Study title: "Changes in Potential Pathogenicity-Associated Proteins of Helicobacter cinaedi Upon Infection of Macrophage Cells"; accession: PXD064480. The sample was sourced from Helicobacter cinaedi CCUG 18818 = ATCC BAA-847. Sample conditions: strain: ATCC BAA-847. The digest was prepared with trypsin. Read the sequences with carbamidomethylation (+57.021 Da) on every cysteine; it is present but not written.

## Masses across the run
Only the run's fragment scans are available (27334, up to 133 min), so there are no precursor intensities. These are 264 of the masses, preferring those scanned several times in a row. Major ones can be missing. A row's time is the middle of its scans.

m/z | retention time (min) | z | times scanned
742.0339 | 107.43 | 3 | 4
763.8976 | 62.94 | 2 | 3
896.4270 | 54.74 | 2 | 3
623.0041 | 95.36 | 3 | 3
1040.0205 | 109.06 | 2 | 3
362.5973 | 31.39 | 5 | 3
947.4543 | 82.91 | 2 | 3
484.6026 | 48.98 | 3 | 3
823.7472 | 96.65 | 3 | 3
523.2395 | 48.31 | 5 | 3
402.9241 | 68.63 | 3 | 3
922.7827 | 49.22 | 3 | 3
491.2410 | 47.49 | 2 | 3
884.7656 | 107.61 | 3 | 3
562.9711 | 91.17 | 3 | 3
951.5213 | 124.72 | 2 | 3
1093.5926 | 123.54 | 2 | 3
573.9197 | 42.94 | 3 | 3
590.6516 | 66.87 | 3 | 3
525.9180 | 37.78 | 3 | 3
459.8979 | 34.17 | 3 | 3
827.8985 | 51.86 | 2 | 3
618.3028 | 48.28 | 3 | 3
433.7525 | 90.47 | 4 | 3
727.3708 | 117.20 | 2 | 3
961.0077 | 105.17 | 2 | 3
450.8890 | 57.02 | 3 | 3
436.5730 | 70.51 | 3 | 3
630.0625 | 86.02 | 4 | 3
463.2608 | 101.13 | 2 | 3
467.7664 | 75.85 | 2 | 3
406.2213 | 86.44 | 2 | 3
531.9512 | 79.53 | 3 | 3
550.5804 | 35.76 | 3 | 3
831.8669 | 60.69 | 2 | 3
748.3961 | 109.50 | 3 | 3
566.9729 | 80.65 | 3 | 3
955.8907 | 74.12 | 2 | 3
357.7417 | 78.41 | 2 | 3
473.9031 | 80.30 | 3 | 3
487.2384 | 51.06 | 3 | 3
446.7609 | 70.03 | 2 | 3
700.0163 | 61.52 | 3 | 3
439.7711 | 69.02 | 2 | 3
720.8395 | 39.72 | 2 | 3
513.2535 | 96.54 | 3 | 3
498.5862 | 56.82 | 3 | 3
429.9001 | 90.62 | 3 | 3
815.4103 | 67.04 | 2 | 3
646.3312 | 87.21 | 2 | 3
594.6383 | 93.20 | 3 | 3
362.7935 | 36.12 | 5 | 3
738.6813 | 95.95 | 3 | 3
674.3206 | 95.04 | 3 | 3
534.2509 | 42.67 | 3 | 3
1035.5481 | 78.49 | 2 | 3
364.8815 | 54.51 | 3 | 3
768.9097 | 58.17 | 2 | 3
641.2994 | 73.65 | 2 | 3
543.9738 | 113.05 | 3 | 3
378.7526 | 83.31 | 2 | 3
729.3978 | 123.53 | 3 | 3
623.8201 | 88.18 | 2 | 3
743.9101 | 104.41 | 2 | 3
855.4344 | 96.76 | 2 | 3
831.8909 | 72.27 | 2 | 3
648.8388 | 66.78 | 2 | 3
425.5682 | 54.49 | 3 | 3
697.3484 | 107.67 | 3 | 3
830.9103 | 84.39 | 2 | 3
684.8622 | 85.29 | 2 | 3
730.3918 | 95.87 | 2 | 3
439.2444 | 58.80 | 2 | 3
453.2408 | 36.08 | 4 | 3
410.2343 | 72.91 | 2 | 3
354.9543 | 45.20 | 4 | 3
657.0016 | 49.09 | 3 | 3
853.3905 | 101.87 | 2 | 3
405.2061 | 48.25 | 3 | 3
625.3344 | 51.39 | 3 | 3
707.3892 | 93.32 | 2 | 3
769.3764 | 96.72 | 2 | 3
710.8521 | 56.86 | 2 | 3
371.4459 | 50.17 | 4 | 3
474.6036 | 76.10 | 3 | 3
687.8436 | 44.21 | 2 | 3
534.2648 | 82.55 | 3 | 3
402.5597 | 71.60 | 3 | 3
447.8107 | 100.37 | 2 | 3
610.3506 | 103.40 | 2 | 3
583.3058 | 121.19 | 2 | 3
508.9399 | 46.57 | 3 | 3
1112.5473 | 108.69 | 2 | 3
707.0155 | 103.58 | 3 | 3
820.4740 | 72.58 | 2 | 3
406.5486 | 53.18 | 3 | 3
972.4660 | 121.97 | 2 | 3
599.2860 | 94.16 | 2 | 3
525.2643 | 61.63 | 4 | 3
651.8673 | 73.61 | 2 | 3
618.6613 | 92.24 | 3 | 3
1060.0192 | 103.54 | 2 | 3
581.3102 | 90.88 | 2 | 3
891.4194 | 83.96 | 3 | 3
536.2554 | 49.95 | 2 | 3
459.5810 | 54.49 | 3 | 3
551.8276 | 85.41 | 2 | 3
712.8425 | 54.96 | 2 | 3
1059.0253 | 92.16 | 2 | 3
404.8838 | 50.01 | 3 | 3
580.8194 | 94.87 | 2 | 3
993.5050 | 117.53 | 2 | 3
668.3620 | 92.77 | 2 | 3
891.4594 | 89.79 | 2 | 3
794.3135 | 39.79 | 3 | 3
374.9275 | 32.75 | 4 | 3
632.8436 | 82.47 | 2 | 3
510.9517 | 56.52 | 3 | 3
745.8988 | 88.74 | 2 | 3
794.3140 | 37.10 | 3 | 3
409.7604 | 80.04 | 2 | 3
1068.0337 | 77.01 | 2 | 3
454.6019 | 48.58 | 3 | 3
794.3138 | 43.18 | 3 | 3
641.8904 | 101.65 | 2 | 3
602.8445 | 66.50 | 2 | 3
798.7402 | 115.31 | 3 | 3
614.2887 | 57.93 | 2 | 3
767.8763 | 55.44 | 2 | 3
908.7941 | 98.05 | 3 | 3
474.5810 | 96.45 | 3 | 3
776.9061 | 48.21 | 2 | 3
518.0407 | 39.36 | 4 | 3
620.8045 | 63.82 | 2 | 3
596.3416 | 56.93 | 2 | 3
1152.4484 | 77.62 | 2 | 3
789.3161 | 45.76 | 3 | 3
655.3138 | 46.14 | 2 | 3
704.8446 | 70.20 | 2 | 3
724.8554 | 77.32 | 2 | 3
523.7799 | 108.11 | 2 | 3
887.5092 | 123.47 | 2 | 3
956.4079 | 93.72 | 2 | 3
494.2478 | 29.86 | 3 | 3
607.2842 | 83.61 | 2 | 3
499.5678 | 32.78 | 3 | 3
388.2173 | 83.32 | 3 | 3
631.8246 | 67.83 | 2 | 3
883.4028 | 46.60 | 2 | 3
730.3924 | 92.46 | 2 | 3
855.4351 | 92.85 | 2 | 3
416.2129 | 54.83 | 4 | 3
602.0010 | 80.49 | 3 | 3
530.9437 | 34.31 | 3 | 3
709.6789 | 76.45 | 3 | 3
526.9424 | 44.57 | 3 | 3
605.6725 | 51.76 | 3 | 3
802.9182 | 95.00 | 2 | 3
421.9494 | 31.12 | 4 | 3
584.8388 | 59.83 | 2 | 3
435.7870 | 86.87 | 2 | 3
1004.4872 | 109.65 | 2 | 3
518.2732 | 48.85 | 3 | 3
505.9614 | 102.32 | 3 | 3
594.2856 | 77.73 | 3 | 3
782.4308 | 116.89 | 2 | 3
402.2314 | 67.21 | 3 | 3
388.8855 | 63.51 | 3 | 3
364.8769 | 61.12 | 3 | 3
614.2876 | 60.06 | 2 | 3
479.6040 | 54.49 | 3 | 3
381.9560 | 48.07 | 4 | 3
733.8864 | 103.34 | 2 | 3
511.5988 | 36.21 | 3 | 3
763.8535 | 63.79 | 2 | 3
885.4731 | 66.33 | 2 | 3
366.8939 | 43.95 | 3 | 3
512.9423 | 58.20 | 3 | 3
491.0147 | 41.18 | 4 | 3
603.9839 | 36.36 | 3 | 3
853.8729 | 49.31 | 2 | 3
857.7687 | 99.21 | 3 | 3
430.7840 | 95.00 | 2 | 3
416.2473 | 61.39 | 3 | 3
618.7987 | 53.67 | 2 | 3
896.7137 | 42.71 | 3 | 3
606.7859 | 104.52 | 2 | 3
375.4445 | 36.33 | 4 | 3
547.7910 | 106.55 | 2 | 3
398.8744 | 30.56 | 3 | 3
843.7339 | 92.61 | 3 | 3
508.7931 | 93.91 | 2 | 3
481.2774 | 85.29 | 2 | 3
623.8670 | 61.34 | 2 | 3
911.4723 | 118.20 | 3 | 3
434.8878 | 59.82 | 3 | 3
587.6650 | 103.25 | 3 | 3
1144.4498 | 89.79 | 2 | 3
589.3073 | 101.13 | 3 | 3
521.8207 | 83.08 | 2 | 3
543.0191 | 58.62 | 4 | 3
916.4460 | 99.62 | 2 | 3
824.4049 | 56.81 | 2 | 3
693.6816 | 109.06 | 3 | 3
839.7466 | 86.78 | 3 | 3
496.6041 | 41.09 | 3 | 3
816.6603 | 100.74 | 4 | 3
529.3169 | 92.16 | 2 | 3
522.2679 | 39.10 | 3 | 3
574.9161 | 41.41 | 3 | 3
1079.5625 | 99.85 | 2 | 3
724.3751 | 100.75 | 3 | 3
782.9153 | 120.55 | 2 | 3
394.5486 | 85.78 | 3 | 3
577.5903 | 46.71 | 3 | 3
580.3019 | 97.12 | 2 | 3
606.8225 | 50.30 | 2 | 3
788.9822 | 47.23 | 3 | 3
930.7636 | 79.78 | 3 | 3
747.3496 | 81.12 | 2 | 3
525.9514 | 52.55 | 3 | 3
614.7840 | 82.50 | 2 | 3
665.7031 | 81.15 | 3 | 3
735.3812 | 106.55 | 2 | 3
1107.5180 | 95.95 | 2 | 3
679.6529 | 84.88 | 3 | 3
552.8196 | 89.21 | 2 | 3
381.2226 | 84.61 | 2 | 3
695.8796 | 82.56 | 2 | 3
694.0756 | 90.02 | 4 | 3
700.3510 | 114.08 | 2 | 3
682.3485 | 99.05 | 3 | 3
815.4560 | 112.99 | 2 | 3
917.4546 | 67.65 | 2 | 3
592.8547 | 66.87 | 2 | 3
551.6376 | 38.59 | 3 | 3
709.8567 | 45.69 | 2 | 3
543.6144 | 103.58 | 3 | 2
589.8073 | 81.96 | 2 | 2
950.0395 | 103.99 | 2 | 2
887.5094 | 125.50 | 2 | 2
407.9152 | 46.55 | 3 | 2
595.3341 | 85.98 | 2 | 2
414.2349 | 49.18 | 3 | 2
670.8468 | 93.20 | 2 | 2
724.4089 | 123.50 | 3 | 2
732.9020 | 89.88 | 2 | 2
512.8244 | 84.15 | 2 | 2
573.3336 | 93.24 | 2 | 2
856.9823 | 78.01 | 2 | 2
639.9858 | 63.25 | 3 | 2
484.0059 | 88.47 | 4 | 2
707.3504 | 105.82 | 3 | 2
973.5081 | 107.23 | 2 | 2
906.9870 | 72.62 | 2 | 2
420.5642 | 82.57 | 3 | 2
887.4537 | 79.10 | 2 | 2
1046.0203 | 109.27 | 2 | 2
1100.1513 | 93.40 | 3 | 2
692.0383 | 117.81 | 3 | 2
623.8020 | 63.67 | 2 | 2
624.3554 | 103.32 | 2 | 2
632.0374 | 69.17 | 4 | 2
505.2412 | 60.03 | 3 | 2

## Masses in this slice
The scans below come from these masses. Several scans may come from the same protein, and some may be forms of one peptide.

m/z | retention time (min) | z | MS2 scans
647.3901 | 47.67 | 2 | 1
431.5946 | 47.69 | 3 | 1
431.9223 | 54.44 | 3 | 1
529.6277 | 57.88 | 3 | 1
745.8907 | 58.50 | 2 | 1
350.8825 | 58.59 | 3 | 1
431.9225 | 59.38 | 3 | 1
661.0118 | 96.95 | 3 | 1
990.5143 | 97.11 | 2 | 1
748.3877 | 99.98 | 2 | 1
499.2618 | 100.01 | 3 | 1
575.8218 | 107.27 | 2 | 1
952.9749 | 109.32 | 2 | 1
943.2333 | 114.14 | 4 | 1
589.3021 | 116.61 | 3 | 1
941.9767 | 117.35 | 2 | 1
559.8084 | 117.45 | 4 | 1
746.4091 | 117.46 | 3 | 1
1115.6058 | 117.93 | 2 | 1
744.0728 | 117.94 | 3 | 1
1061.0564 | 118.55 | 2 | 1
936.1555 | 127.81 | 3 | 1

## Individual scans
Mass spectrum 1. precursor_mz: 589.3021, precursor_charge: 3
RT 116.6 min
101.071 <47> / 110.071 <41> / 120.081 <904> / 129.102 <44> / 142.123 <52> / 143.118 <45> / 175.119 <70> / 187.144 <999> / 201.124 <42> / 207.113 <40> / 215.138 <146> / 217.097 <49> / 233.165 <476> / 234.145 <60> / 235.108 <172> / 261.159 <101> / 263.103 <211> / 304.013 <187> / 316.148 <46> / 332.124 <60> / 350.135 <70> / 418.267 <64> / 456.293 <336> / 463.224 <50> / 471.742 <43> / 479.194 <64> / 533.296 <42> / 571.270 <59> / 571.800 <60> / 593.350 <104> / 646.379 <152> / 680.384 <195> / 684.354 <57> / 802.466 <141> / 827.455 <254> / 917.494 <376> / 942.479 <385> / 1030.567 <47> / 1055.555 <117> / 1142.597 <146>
Sequences that fit:
#1 TIFDFSIDFSHPAIR - confident, 99%
Ions assigned:
175.119 → y1
456.293 → y4
593.350 → y5
680.384 → y6
827.455 → y7
942.479 → y8
471.742 → y8^2
1055.555 → y9
1142.597 → y10
571.800 → y10^2
215.138 → b2
463.224 → y8-17^2
187.144 → a2
201.124 → SI internal
207.113 → FS-28 internal
217.097 → FS-18 internal
233.165 → IF-28 internal
235.108 → FS internal
261.159 → IF internal
263.103 → FD internal
316.148 → SID internal
332.124 → DFS-18 internal
350.135 → DFS internal
110.071 → immonium H
120.081 → immonium F

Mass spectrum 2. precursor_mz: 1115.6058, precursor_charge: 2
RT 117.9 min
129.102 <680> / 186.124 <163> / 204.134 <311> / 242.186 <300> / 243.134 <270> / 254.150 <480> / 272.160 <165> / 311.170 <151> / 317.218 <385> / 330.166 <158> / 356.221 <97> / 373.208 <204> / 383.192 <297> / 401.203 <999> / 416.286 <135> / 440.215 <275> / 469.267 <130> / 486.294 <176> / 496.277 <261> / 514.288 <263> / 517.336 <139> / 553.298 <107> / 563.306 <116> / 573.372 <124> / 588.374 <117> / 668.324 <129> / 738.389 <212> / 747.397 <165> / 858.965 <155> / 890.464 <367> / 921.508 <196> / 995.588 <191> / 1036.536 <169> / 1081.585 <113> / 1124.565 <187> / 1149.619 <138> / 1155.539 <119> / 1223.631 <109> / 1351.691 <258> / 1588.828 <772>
Sequences that fit:
#1 ASIELKPENVIDTTMATVLGK - confident, 99%
Ions assigned:
204.134 → y2
317.218 → y3
416.286 → y4
517.336 → y5
588.374 → y6
921.508 → y9
1036.536 → y10
1149.619 → y11
1588.828 → y15
858.965 → y16^2
272.160 → b3
401.203 → b4
514.288 → b5
1081.585 → b10
129.102 → y1-18
186.124 → y2-18
254.150 → b3-18
383.192 → b4-18
496.277 → b5-18
747.397 → b14-18^2
373.208 → a4
486.294 → a5
242.186 → LK internal
243.134 → IE internal
330.166 → SIE internal
356.221 → IEL internal
440.215 → PENV internal
553.298 → PENVI internal
668.324 → PENVID internal
Probable co-eluting peptide: NVPVNEGGIGAVSFPMVSDLTK (2+, m/z 1116.07): b3 311.170, y5 563.306, y8 890.464, y10 1124.565, y11 1223.631, y13 1351.691

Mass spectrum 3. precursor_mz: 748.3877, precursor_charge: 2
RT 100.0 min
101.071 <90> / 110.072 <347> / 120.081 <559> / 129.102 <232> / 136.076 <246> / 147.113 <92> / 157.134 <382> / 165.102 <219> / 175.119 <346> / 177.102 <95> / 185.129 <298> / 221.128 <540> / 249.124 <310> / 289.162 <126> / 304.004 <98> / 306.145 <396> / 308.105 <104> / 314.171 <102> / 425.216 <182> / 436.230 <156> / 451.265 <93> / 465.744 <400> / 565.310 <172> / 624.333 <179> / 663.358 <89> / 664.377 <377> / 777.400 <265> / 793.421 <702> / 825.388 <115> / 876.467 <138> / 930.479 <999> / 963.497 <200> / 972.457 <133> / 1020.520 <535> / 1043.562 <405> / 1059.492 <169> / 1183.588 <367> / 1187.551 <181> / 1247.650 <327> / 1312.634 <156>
Sequences that fit:
#1 TFGFLHEVNYLR - confident, 99%
Ions assigned:
175.119 → y1
451.265 → y3
565.310 → y4
664.377 → y5
793.421 → y6
930.479 → y7
465.744 → y7^2
1043.562 → y8
1247.650 → y10
624.333 → y10^2
249.124 → b2
306.145 → b3
221.128 → a2
110.072 → immonium H
120.081 → immonium F
136.076 → immonium Y

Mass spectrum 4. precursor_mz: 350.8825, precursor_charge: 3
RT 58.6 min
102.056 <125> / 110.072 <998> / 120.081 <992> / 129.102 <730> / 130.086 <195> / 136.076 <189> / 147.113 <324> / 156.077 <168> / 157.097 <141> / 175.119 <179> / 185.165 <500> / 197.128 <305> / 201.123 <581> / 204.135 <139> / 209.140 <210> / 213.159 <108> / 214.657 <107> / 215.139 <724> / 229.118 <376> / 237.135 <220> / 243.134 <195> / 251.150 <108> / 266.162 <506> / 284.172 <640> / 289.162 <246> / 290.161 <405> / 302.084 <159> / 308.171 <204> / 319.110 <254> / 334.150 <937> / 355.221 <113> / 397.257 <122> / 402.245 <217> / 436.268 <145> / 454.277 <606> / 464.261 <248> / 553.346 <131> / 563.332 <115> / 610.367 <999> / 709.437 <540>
Sequences that fit:
#1 VEIVGVGLHK - confident, 99%
Ions assigned:
147.113 → y1
284.172 → y2
397.257 → y3
454.277 → y4
553.346 → y5
610.367 → y6
709.437 → y7
355.221 → y7^2
229.118 → b2
129.102 → y1-18
130.086 → y1-17
266.162 → y2-18
436.268 → y4-18
201.123 → a2
308.171 → GLH internal
102.056 → immonium E
110.072 → immonium H

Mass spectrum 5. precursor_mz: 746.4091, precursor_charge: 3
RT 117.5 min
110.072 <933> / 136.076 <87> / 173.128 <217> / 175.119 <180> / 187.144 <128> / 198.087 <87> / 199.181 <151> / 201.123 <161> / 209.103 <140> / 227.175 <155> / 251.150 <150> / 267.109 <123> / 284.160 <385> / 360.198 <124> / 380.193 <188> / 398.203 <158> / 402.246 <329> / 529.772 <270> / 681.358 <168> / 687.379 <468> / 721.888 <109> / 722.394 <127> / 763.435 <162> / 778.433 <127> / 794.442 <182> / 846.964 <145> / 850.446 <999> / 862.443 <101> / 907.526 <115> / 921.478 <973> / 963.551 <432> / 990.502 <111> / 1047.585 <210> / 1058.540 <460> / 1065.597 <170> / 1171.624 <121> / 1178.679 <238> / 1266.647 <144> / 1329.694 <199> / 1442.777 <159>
Sequences that fit:
#1 ISTIEHLLSAIHAYGIDNIR selected as M+1 - confident, 99%
Ions assigned:
175.119 → y1
402.246 → y3
687.379 → y6
850.446 → y7
921.478 → y8
1058.540 → y9
529.772 → y9^2
1171.624 → y10
1329.694 → y12
1442.777 → y13
721.888 → y13^2
778.433 → y14^2
846.964 → y15^2
201.123 → b2
681.358 → b6
794.442 → b7
907.526 → b8
1065.597 → b10
1178.679 → b11
284.160 → b3-18
1047.585 → b10-18
173.128 → a2
199.181 → LL-28 internal
209.103 → HA internal
227.175 → LL internal
251.150 → HL internal
267.109 → EH internal
380.193 → IEH internal
110.072 → immonium H
136.076 → immonium Y
722.394 → y13^2 iso1

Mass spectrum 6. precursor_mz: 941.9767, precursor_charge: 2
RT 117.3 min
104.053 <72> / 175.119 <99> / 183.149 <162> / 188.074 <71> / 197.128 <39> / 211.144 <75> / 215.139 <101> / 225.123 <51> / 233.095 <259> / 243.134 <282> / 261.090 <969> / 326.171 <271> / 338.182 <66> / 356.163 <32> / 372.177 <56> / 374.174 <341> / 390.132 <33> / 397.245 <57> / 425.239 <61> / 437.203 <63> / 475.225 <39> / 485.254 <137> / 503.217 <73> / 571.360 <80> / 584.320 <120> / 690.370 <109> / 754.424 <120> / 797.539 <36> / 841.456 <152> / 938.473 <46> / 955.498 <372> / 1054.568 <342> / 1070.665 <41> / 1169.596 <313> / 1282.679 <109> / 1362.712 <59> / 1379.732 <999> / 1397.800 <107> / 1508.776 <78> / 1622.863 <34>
Sequences that fit:
#1 MELEPLDVNSGIVFYR selected as M+1 - confident, 99%
Ions assigned:
175.119 → y1
338.182 → y2
485.254 → y3
584.320 → y4
754.424 → y6
841.456 → y7
955.498 → y8
1054.568 → y9
1169.596 → y10
1282.679 → y11
1379.732 → y12
690.370 → y12^2
1508.776 → y13
261.090 → b2
374.174 → b3
503.217 → b4
938.473 → y8-17
1362.712 → y12-17
356.163 → b3-18
233.095 → a2
475.225 → a4
183.149 → PL-28 internal
211.144 → PL internal
215.139 → EL-28 internal
225.123 → EL-18 internal
243.134 → EL internal
326.171 → PLD internal
372.177 → ELE internal
425.239 → PLDV internal
104.053 → immonium M

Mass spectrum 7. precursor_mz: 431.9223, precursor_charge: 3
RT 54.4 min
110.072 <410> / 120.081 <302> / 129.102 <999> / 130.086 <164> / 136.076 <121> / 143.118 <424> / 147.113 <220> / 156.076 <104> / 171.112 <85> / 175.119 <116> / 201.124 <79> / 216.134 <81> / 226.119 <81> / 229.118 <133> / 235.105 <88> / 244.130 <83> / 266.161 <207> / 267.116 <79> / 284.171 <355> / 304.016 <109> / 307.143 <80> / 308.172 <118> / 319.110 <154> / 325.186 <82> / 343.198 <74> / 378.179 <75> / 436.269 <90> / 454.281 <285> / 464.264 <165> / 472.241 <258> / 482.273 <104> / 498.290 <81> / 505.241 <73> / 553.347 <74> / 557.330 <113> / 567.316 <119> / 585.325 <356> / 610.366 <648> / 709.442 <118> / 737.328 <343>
Compared with scan 4, this peptide measures about 243.12 Da heavier. Recurring here: that scan's y1, y2, y4, y5, y6 and y7. Moved by the same mass: scan 4's b2 to 472.241 (b4 here).
Sequences that fit:
#1 N(deam)KVEIVGVGLHK - confident, 99%
Ions assigned:
147.113 → y1
284.171 → y2
454.281 → y4
553.347 → y5
610.366 → y6
709.442 → y7
244.130 → b2
343.198 → b3
472.241 → b4
585.325 → b5
129.102 → y1-18
130.086 → y1-17
266.161 → y2-18
436.269 → y4-18
226.119 → b2-18
325.186 → b3-18
567.316 → b5-18
216.134 → a2
557.330 → a5
143.118 → GL-28 internal
171.112 → GL internal
201.124 → VE-28 internal
229.118 → VE internal
308.172 → GLH internal
110.072 → immonium H

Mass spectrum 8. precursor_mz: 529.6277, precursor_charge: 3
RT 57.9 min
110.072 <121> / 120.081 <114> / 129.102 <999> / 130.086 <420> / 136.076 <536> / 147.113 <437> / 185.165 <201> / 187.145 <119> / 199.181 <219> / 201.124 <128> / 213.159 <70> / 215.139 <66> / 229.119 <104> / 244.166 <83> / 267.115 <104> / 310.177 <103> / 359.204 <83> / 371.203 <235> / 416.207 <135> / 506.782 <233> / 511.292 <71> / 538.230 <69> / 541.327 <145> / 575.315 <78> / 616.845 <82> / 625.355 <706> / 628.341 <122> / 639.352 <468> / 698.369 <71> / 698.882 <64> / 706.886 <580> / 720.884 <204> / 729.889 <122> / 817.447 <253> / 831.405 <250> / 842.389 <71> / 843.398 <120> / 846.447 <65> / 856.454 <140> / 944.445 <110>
Sequences that fit:
#1 RVDIGSIDRPPAYK - confident, 99%
Ions assigned:
147.113 → y1
310.177 → y2
575.315 → y5
846.447 → y7
371.203 → b3
628.341 → b6
856.454 → b8
506.782 → b9^2
639.352 → b12^2
720.884 → b13^2
129.102 → y1-18
130.086 → y1-17
706.886 → y13-18^2
120.081 → b2-17^2
201.124 → SI internal
229.119 → DI internal
136.076 → immonium Y

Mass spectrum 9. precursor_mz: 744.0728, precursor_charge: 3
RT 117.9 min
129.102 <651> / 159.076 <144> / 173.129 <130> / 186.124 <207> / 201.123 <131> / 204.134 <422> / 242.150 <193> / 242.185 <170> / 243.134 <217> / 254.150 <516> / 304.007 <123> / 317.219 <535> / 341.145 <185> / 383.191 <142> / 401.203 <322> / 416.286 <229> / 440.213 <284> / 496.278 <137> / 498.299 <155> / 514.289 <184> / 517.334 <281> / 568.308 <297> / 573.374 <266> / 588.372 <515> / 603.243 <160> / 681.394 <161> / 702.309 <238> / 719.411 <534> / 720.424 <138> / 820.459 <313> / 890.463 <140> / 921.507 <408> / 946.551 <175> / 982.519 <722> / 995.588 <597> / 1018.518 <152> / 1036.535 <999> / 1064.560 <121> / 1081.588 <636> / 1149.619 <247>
The same neutral mass as scan 2, in a different charge state and at about the same time. Shared peaks include scan 2's y2, y3, y4, y5, y6, y9, y10 and y11.
Sequences that fit:
#1 ASIELKPENVIDTTMATVLGK - confident, 99%
Ions assigned:
204.134 → y2
317.219 → y3
416.286 → y4
517.334 → y5
588.372 → y6
719.411 → y7
820.459 → y8
921.507 → y9
1036.535 → y10
1149.619 → y11
159.076 → b2
401.203 → b4
514.289 → b5
982.519 → b9
1081.588 → b10
129.102 → y1-18
186.124 → y2-18
1018.518 → y10-18
254.150 → b3-18
383.191 → b4-18
496.278 → b5-18
1064.560 → b10-17
173.129 → SI-28 internal
201.123 → SI internal
242.185 → LK internal
243.134 → IE internal
341.145 → PEN internal
440.213 → PENV internal

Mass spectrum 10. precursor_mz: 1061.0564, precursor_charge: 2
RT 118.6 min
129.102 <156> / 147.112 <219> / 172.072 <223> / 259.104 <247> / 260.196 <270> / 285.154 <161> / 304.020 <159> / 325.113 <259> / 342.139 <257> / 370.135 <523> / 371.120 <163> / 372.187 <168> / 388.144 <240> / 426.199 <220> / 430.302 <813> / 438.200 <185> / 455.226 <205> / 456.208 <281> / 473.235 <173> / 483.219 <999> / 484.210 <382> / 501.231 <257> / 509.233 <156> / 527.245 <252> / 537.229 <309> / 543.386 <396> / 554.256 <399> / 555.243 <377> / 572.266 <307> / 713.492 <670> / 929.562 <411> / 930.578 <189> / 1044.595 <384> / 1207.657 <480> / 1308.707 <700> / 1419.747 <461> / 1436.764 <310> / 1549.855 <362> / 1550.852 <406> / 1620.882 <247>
Sequences that fit:
#1 ESGNLALQTYDTDGLIGLIK - confident, 99%
Ions assigned:
147.112 → y1
260.196 → y2
430.302 → y4
543.386 → y5
713.492 → y7
929.562 → y9
1044.595 → y10
1207.657 → y11
1308.707 → y12
1436.764 → y13
1549.855 → y14
1620.882 → y15
388.144 → b4
501.231 → b5
572.266 → b6
129.102 → y1-18
1419.747 → y13-17
370.135 → b4-18
371.120 → b4-17
483.219 → b5-18
554.256 → b6-18
555.243 → b6-17
473.235 → a5
172.072 → GN internal
259.104 → SGN internal
285.154 → GNL internal
372.187 → SGNL internal
1550.852 → y14 iso1

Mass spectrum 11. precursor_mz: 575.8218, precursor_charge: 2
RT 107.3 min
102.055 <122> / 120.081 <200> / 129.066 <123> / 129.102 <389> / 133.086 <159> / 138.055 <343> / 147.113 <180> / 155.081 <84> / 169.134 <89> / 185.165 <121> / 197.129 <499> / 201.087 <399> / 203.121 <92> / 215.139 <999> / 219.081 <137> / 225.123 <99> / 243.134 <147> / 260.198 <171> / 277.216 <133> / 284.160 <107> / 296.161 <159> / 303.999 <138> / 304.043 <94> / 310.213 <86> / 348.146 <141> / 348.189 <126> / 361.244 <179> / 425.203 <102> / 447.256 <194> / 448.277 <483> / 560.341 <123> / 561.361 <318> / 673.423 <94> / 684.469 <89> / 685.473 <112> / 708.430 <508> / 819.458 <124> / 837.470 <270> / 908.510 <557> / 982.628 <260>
Sequences that fit:
#1 EIAEFLSTLK - confident, 99%
Ions assigned:
147.113 → y1
260.198 → y2
361.244 → y3
448.277 → y4
561.361 → y5
708.430 → y6
837.470 → y7
908.510 → y8
243.134 → b2
129.102 → y1-18
819.458 → y7-18
225.123 → b2-18
296.161 → b3-18
425.203 → b4-18
102.055 → a1
215.139 → a2
201.087 → AE internal
120.081 → immonium F
Probable co-eluting peptide: AM(ox)ANPLKPVLLIVGGSK (3+, m/z 575.34): b2 219.081, y4 348.189, y5 447.256, y6 560.341, y7 673.423, y10 982.628

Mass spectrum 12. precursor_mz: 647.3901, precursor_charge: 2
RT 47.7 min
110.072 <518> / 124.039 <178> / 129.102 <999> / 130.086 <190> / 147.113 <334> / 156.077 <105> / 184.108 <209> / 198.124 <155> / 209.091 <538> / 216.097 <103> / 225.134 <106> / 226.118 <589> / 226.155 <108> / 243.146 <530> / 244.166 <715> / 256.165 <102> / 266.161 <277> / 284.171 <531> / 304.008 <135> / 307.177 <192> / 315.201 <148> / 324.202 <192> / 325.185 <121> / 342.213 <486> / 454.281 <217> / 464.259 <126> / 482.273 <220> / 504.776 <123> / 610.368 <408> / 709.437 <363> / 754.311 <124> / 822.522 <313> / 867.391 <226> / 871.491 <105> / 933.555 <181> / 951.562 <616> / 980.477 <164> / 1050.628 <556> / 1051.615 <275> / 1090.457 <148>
Sequences that fit:
#1 NKVEIVGVGLHK selected as M+1 - confident, 99%
Ions assigned:
147.113 → y1
284.171 → y2
454.281 → y4
610.368 → y6
709.437 → y7
822.522 → y8
951.562 → y9
1050.628 → y10
243.146 → b2
342.213 → b3
129.102 → y1-18
130.086 → y1-17
266.161 → y2-18
933.555 → y9-18
225.134 → b2-18
226.118 → b2-17
324.202 → b3-18
325.185 → b3-17
256.165 → VGV internal
110.072 → immonium H

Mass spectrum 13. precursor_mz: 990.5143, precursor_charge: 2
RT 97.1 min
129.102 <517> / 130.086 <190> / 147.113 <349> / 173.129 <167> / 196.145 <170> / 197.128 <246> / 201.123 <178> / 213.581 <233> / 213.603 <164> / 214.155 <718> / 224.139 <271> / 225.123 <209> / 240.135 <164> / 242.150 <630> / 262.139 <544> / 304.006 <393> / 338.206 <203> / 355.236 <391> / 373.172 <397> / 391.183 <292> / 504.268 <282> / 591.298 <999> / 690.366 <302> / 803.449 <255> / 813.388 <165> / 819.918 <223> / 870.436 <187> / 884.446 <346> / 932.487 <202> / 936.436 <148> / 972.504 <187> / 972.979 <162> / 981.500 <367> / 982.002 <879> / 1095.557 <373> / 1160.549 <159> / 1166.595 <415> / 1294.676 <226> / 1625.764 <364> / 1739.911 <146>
Sequences that fit:
#1 QLLSDEKAYEIVSLEDK - confident, 99%
Ions assigned:
147.113 → y1
262.139 → y2
391.183 → y3
504.268 → y4
591.298 → y5
690.366 → y6
803.449 → y7
932.487 → y8
1095.557 → y9
1166.595 → y10
1294.676 → y11
813.388 → y14^2
242.150 → b2
355.236 → b3
129.102 → y1-18
130.086 → y1-17
373.172 → y3-18
224.139 → b2-18
225.123 → b2-17
338.206 → b3-17
1160.549 → b10-17
214.155 → a2
981.500 → parent-18^2
982.002 → parent-17^2
173.129 → LS-28 internal
201.123 → LS internal

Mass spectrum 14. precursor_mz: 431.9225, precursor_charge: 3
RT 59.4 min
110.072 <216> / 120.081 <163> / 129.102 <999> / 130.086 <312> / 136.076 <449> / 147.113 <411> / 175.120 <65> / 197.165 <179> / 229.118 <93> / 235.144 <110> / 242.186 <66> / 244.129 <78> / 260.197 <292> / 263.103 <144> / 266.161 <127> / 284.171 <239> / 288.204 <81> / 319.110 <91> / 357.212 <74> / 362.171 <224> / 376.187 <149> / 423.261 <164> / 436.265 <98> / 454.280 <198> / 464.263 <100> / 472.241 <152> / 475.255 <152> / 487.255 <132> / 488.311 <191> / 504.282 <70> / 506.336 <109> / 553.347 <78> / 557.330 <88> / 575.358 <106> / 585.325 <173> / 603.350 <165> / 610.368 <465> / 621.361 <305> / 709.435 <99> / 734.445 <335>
The same precursor as scan 7, but 5 min later. The peaks in common include that scan's b4, b5, y1, y2, y4, y5, y6 and y7.
Sequences that fit:
#1 N(deam)KVEIVGVGLHK - confident, 99%
Ions assigned:
147.113 → y1
284.171 → y2
454.280 → y4
553.347 → y5
610.368 → y6
709.435 → y7
244.129 → b2
472.241 → b4
585.325 → b5
129.102 → y1-18
130.086 → y1-17
266.161 → y2-18
436.265 → y4-18
557.330 → a5
357.212 → KVE internal
110.072 → immonium H

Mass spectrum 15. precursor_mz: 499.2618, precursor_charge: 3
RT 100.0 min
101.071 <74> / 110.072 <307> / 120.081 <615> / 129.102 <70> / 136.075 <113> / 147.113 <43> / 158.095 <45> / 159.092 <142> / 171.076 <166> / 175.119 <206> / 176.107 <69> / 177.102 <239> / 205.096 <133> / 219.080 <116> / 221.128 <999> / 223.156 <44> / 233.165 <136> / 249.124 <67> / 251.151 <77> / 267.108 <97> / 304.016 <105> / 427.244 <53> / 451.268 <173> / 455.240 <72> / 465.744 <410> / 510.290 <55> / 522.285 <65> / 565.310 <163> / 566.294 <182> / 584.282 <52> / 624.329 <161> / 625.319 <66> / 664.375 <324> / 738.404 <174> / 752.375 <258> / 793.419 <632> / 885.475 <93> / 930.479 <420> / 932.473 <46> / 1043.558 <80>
The same neutral mass as scan 3, in a different charge state and at about the same time. Recurring here: that scan's y3, y4, y5, y6, y7, y7^2, y8 and y10^2.
Sequences that fit:
#1 TFGFLHEVNYLR - confident, 99%
Ions assigned:
175.119 → y1
451.268 → y3
565.310 → y4
664.375 → y5
793.419 → y6
930.479 → y7
465.744 → y7^2
1043.558 → y8
522.285 → y8^2
624.329 → y10^2
249.124 → b2
566.294 → b5
158.095 → y1-17
221.128 → a2
177.102 → FG-28 internal
205.096 → FG internal
223.156 → LH-28 internal
251.151 → LH internal
267.108 → HE internal
455.240 → GFLH internal
110.072 → immonium H
120.081 → immonium F
136.075 → immonium Y
Probable co-eluting peptide: IFLDSYLK (2+, m/z 499.78): y1 147.113, y4 510.290, y5 625.319, y6 738.404, y7 885.475

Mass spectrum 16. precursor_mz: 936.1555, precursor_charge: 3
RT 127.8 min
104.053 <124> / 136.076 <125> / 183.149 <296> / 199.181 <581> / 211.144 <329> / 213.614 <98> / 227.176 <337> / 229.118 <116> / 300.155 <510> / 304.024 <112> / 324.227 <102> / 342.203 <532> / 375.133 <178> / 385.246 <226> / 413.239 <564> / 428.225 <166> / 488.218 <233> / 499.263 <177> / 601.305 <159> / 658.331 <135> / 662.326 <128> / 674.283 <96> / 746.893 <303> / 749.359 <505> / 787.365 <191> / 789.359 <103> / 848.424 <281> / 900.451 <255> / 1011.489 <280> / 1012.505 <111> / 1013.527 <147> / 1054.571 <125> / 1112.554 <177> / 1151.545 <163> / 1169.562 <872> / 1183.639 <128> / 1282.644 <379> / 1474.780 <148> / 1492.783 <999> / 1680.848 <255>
Sequences that fit:
#1 ILDAIGDMALLGMPLLGTYVSYAGSHK - confident, 99%
Ions assigned:
428.225 → y4
499.263 → y5
662.326 → y6
749.359 → y7
848.424 → y8
1011.489 → y9
1169.562 → y11
1282.644 → y12
1492.783 → y14
746.893 → y14^2
1680.848 → y16
227.176 → b2
342.203 → b3
413.239 → b4
900.451 → b9
1013.527 → b10
1183.639 → b12
1151.545 → y11-18
1474.780 → y14-18
199.181 → a2
385.246 → a4
183.149 → PL-28 internal
211.144 → PL internal
229.118 → LD internal
300.155 → LDA internal
324.227 → PLL internal
375.133 → GDMA internal
104.053 → immonium M
136.076 → immonium Y

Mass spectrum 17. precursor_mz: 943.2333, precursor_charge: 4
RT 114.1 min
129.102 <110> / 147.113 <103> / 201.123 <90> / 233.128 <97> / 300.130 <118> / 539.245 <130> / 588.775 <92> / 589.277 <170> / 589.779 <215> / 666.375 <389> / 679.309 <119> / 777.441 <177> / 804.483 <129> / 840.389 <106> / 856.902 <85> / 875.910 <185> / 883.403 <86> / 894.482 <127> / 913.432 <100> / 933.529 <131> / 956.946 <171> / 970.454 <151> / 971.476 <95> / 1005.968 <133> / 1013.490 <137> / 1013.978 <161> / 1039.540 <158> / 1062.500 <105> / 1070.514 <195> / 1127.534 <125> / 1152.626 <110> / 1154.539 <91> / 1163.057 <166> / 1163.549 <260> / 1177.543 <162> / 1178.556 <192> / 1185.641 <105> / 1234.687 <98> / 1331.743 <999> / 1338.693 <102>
Sequences that fit: no confident match

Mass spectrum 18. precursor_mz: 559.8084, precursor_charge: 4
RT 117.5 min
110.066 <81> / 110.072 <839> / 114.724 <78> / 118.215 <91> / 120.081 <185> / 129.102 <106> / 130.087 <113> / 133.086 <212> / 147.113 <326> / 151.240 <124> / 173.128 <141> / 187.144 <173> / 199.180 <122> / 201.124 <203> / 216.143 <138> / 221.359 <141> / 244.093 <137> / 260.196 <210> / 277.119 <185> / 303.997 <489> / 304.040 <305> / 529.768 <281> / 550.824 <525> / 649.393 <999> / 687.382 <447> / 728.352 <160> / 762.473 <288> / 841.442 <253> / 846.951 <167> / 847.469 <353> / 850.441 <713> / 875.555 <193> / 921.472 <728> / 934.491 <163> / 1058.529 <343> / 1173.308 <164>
Sequences that fit:
#1 ISTIEHLLSAIHAYGIDNIR - probable, 90%
Ions assigned:
687.382 → y6
850.441 → y7
921.472 → y8
1058.529 → y9
529.768 → y9^2
846.951 → y15^2
201.124 → b2
173.128 → a2
110.072 → immonium H

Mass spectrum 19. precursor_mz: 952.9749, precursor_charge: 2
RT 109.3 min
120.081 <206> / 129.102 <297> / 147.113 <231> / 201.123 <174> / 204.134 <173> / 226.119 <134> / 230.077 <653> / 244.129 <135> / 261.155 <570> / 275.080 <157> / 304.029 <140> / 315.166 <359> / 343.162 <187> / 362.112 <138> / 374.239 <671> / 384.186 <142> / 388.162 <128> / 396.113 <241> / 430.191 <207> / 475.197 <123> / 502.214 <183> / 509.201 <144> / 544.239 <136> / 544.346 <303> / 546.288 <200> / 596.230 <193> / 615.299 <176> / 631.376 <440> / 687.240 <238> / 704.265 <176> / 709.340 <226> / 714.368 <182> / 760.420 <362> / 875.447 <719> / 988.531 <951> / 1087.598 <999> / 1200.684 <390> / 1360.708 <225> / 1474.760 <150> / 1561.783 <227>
Sequences that fit:
#1 GGDLSNCIVLDESGILNK selected as M+1 - confident, 99%
Ions assigned:
147.113 → y1
261.155 → y2
374.239 → y3
544.346 → y5
631.376 → y6
760.420 → y7
875.447 → y8
988.531 → y9
1087.598 → y10
1200.684 → y11
1360.708 → y12
1474.760 → y13
1561.783 → y14
230.077 → b3
343.162 → b4
430.191 → b5
544.239 → b6
704.265 → b7
129.102 → y1-18
244.129 → y2-17
687.240 → b7-17
315.166 → a4
201.123 → LS internal
275.080 → NC internal
362.112 → SNC internal
388.162 → NCI internal
475.197 → LSNC internal

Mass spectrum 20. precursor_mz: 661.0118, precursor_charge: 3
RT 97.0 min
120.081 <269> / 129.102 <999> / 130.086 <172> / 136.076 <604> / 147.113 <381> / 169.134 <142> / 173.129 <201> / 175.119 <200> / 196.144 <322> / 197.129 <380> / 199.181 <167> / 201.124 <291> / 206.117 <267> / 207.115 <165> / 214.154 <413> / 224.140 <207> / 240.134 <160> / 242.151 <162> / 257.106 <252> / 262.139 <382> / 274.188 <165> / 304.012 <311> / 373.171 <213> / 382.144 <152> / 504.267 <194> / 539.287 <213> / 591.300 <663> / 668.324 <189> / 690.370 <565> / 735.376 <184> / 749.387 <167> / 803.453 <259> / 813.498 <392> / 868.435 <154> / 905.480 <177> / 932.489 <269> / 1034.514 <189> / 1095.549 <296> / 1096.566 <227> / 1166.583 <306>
Sequences that fit:
#1 QLLSDEKAYEIVSLEDK selected as M+1 - confident, 99%
Ions assigned:
147.113 → y1
262.139 → y2
504.267 → y4
591.300 → y5
690.370 → y6
803.453 → y7
932.489 → y8
1095.549 → y9
1166.583 → y10
242.151 → b2
129.102 → y1-18
130.086 → y1-17
373.171 → y3-18
224.140 → b2-18
539.287 → b5-18
668.324 → b6-18
868.435 → b8-17
214.154 → a2
173.129 → LS-28 internal
201.124 → LS internal
136.076 → immonium Y

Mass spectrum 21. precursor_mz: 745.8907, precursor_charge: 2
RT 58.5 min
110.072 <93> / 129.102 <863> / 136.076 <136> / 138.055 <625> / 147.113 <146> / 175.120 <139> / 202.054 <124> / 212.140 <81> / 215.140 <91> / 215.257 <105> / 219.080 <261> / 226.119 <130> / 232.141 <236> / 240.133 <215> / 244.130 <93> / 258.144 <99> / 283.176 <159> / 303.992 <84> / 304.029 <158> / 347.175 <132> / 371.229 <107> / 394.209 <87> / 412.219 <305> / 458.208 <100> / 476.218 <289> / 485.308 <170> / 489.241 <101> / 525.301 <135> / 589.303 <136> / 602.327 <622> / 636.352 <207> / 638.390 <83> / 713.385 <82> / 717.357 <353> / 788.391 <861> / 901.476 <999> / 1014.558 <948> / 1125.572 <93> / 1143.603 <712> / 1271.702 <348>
Sequences that fit: not identified

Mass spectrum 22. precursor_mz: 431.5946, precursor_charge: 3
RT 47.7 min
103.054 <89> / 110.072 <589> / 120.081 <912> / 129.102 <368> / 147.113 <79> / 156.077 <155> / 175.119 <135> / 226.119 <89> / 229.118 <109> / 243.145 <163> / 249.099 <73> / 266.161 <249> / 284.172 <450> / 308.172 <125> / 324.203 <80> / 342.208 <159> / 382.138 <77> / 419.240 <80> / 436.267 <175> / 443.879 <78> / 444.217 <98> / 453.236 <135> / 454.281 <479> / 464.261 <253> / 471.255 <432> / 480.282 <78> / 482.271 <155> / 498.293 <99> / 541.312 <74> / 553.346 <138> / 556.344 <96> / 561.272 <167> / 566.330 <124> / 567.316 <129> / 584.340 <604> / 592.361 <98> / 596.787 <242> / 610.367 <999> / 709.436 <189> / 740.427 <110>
Compared with scan 7, the neutral mass is about 0.98 Da lighter. Shared peaks include that scan's y1, y2, y4, y5, y6 and y7. Moved by the same mass: scan 7's b2 to 243.145, b4 to 471.255, b5 to 584.340.
Sequences that fit:
#1 NKVEIVGVGLHK - confident, 99%
Ions assigned:
147.113 → y1
284.172 → y2
454.281 → y4
553.346 → y5
610.367 → y6
709.436 → y7
243.145 → b2
471.255 → b4
584.340 → b5
740.427 → b7
129.102 → y1-18
266.161 → y2-18
436.267 → y4-18
226.119 → b2-17
324.203 → b3-18
566.330 → b5-18
567.316 → b5-17
556.344 → a5
229.118 → VE internal
308.172 → GLH internal
110.072 → immonium H

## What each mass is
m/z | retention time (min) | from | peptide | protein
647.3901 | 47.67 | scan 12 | NKVEIVGVGLHK selected as M+1 | lpxC
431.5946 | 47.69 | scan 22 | NKVEIVGVGLHK | lpxC
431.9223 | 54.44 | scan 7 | N(deam)KVEIVGVGLHK | lpxC
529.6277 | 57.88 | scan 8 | RVDIGSIDRPPAYK | Radical SAM domain protein (A0AAI8MIU4)
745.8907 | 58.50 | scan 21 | unknown | -
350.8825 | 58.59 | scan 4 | VEIVGVGLHK | lpxC
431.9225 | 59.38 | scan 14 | N(deam)KVEIVGVGLHK | lpxC
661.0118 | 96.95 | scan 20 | QLLSDEKAYEIVSLEDK selected as M+1 | lpxC
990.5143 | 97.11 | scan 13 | QLLSDEKAYEIVSLEDK | lpxC
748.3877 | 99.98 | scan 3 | TFGFLHEVNYLR | lpxC
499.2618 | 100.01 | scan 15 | TFGFLHEVNYLR | lpxC
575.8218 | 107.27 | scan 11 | EIAEFLSTLK | Radical SAM domain protein (A0AAI8MIU4)
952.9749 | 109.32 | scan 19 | GGDLSNCIVLDESGILNK selected as M+1 | lpxC
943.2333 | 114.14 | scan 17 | unknown | -
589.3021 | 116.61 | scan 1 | TIFDFSIDFSHPAIR | lpxC
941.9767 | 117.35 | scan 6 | MELEPLDVNSGIVFYR selected as M+1 | lpxC
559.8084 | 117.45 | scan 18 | ISTIEHLLSAIHAYGIDNIR | lpxC
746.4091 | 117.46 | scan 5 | ISTIEHLLSAIHAYGIDNIR selected as M+1 | lpxC
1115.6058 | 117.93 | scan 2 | ASIELKPENVIDTTMATVLGK | lpxC
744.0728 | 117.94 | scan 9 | ASIELKPENVIDTTMATVLGK | lpxC
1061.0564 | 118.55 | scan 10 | ESGNLALQTYDTDGLIGLIK | Radical SAM domain protein (A0AAI8MIU4)
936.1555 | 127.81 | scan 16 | ILDAIGDMALLGMPLLGTYVSYAGSHK | lpxC

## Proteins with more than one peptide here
- Scans 1, 2, 3, 4, 5, 6, 7, 9, 12, 13, 14, 15, 16, 18, 19, 20 and 22: 10 peptides of UDP-3-O-acyl-N-acetylglucosamine deacetylase (lpxC, A0AAI8QG40). These scans cover residues 8-19, 25-40, 45-65, 70-89, 149-163, 185-196, 203-220, 234-260 and 268-284 of its 296 residues.
- Scans 8, 10 and 11: 3 peptides of Radical SAM domain protein (HCBAA847_1044, A0AAI8MIU4). These scans cover residues 187-196, 200-213 and 247-266 of its 311 residues.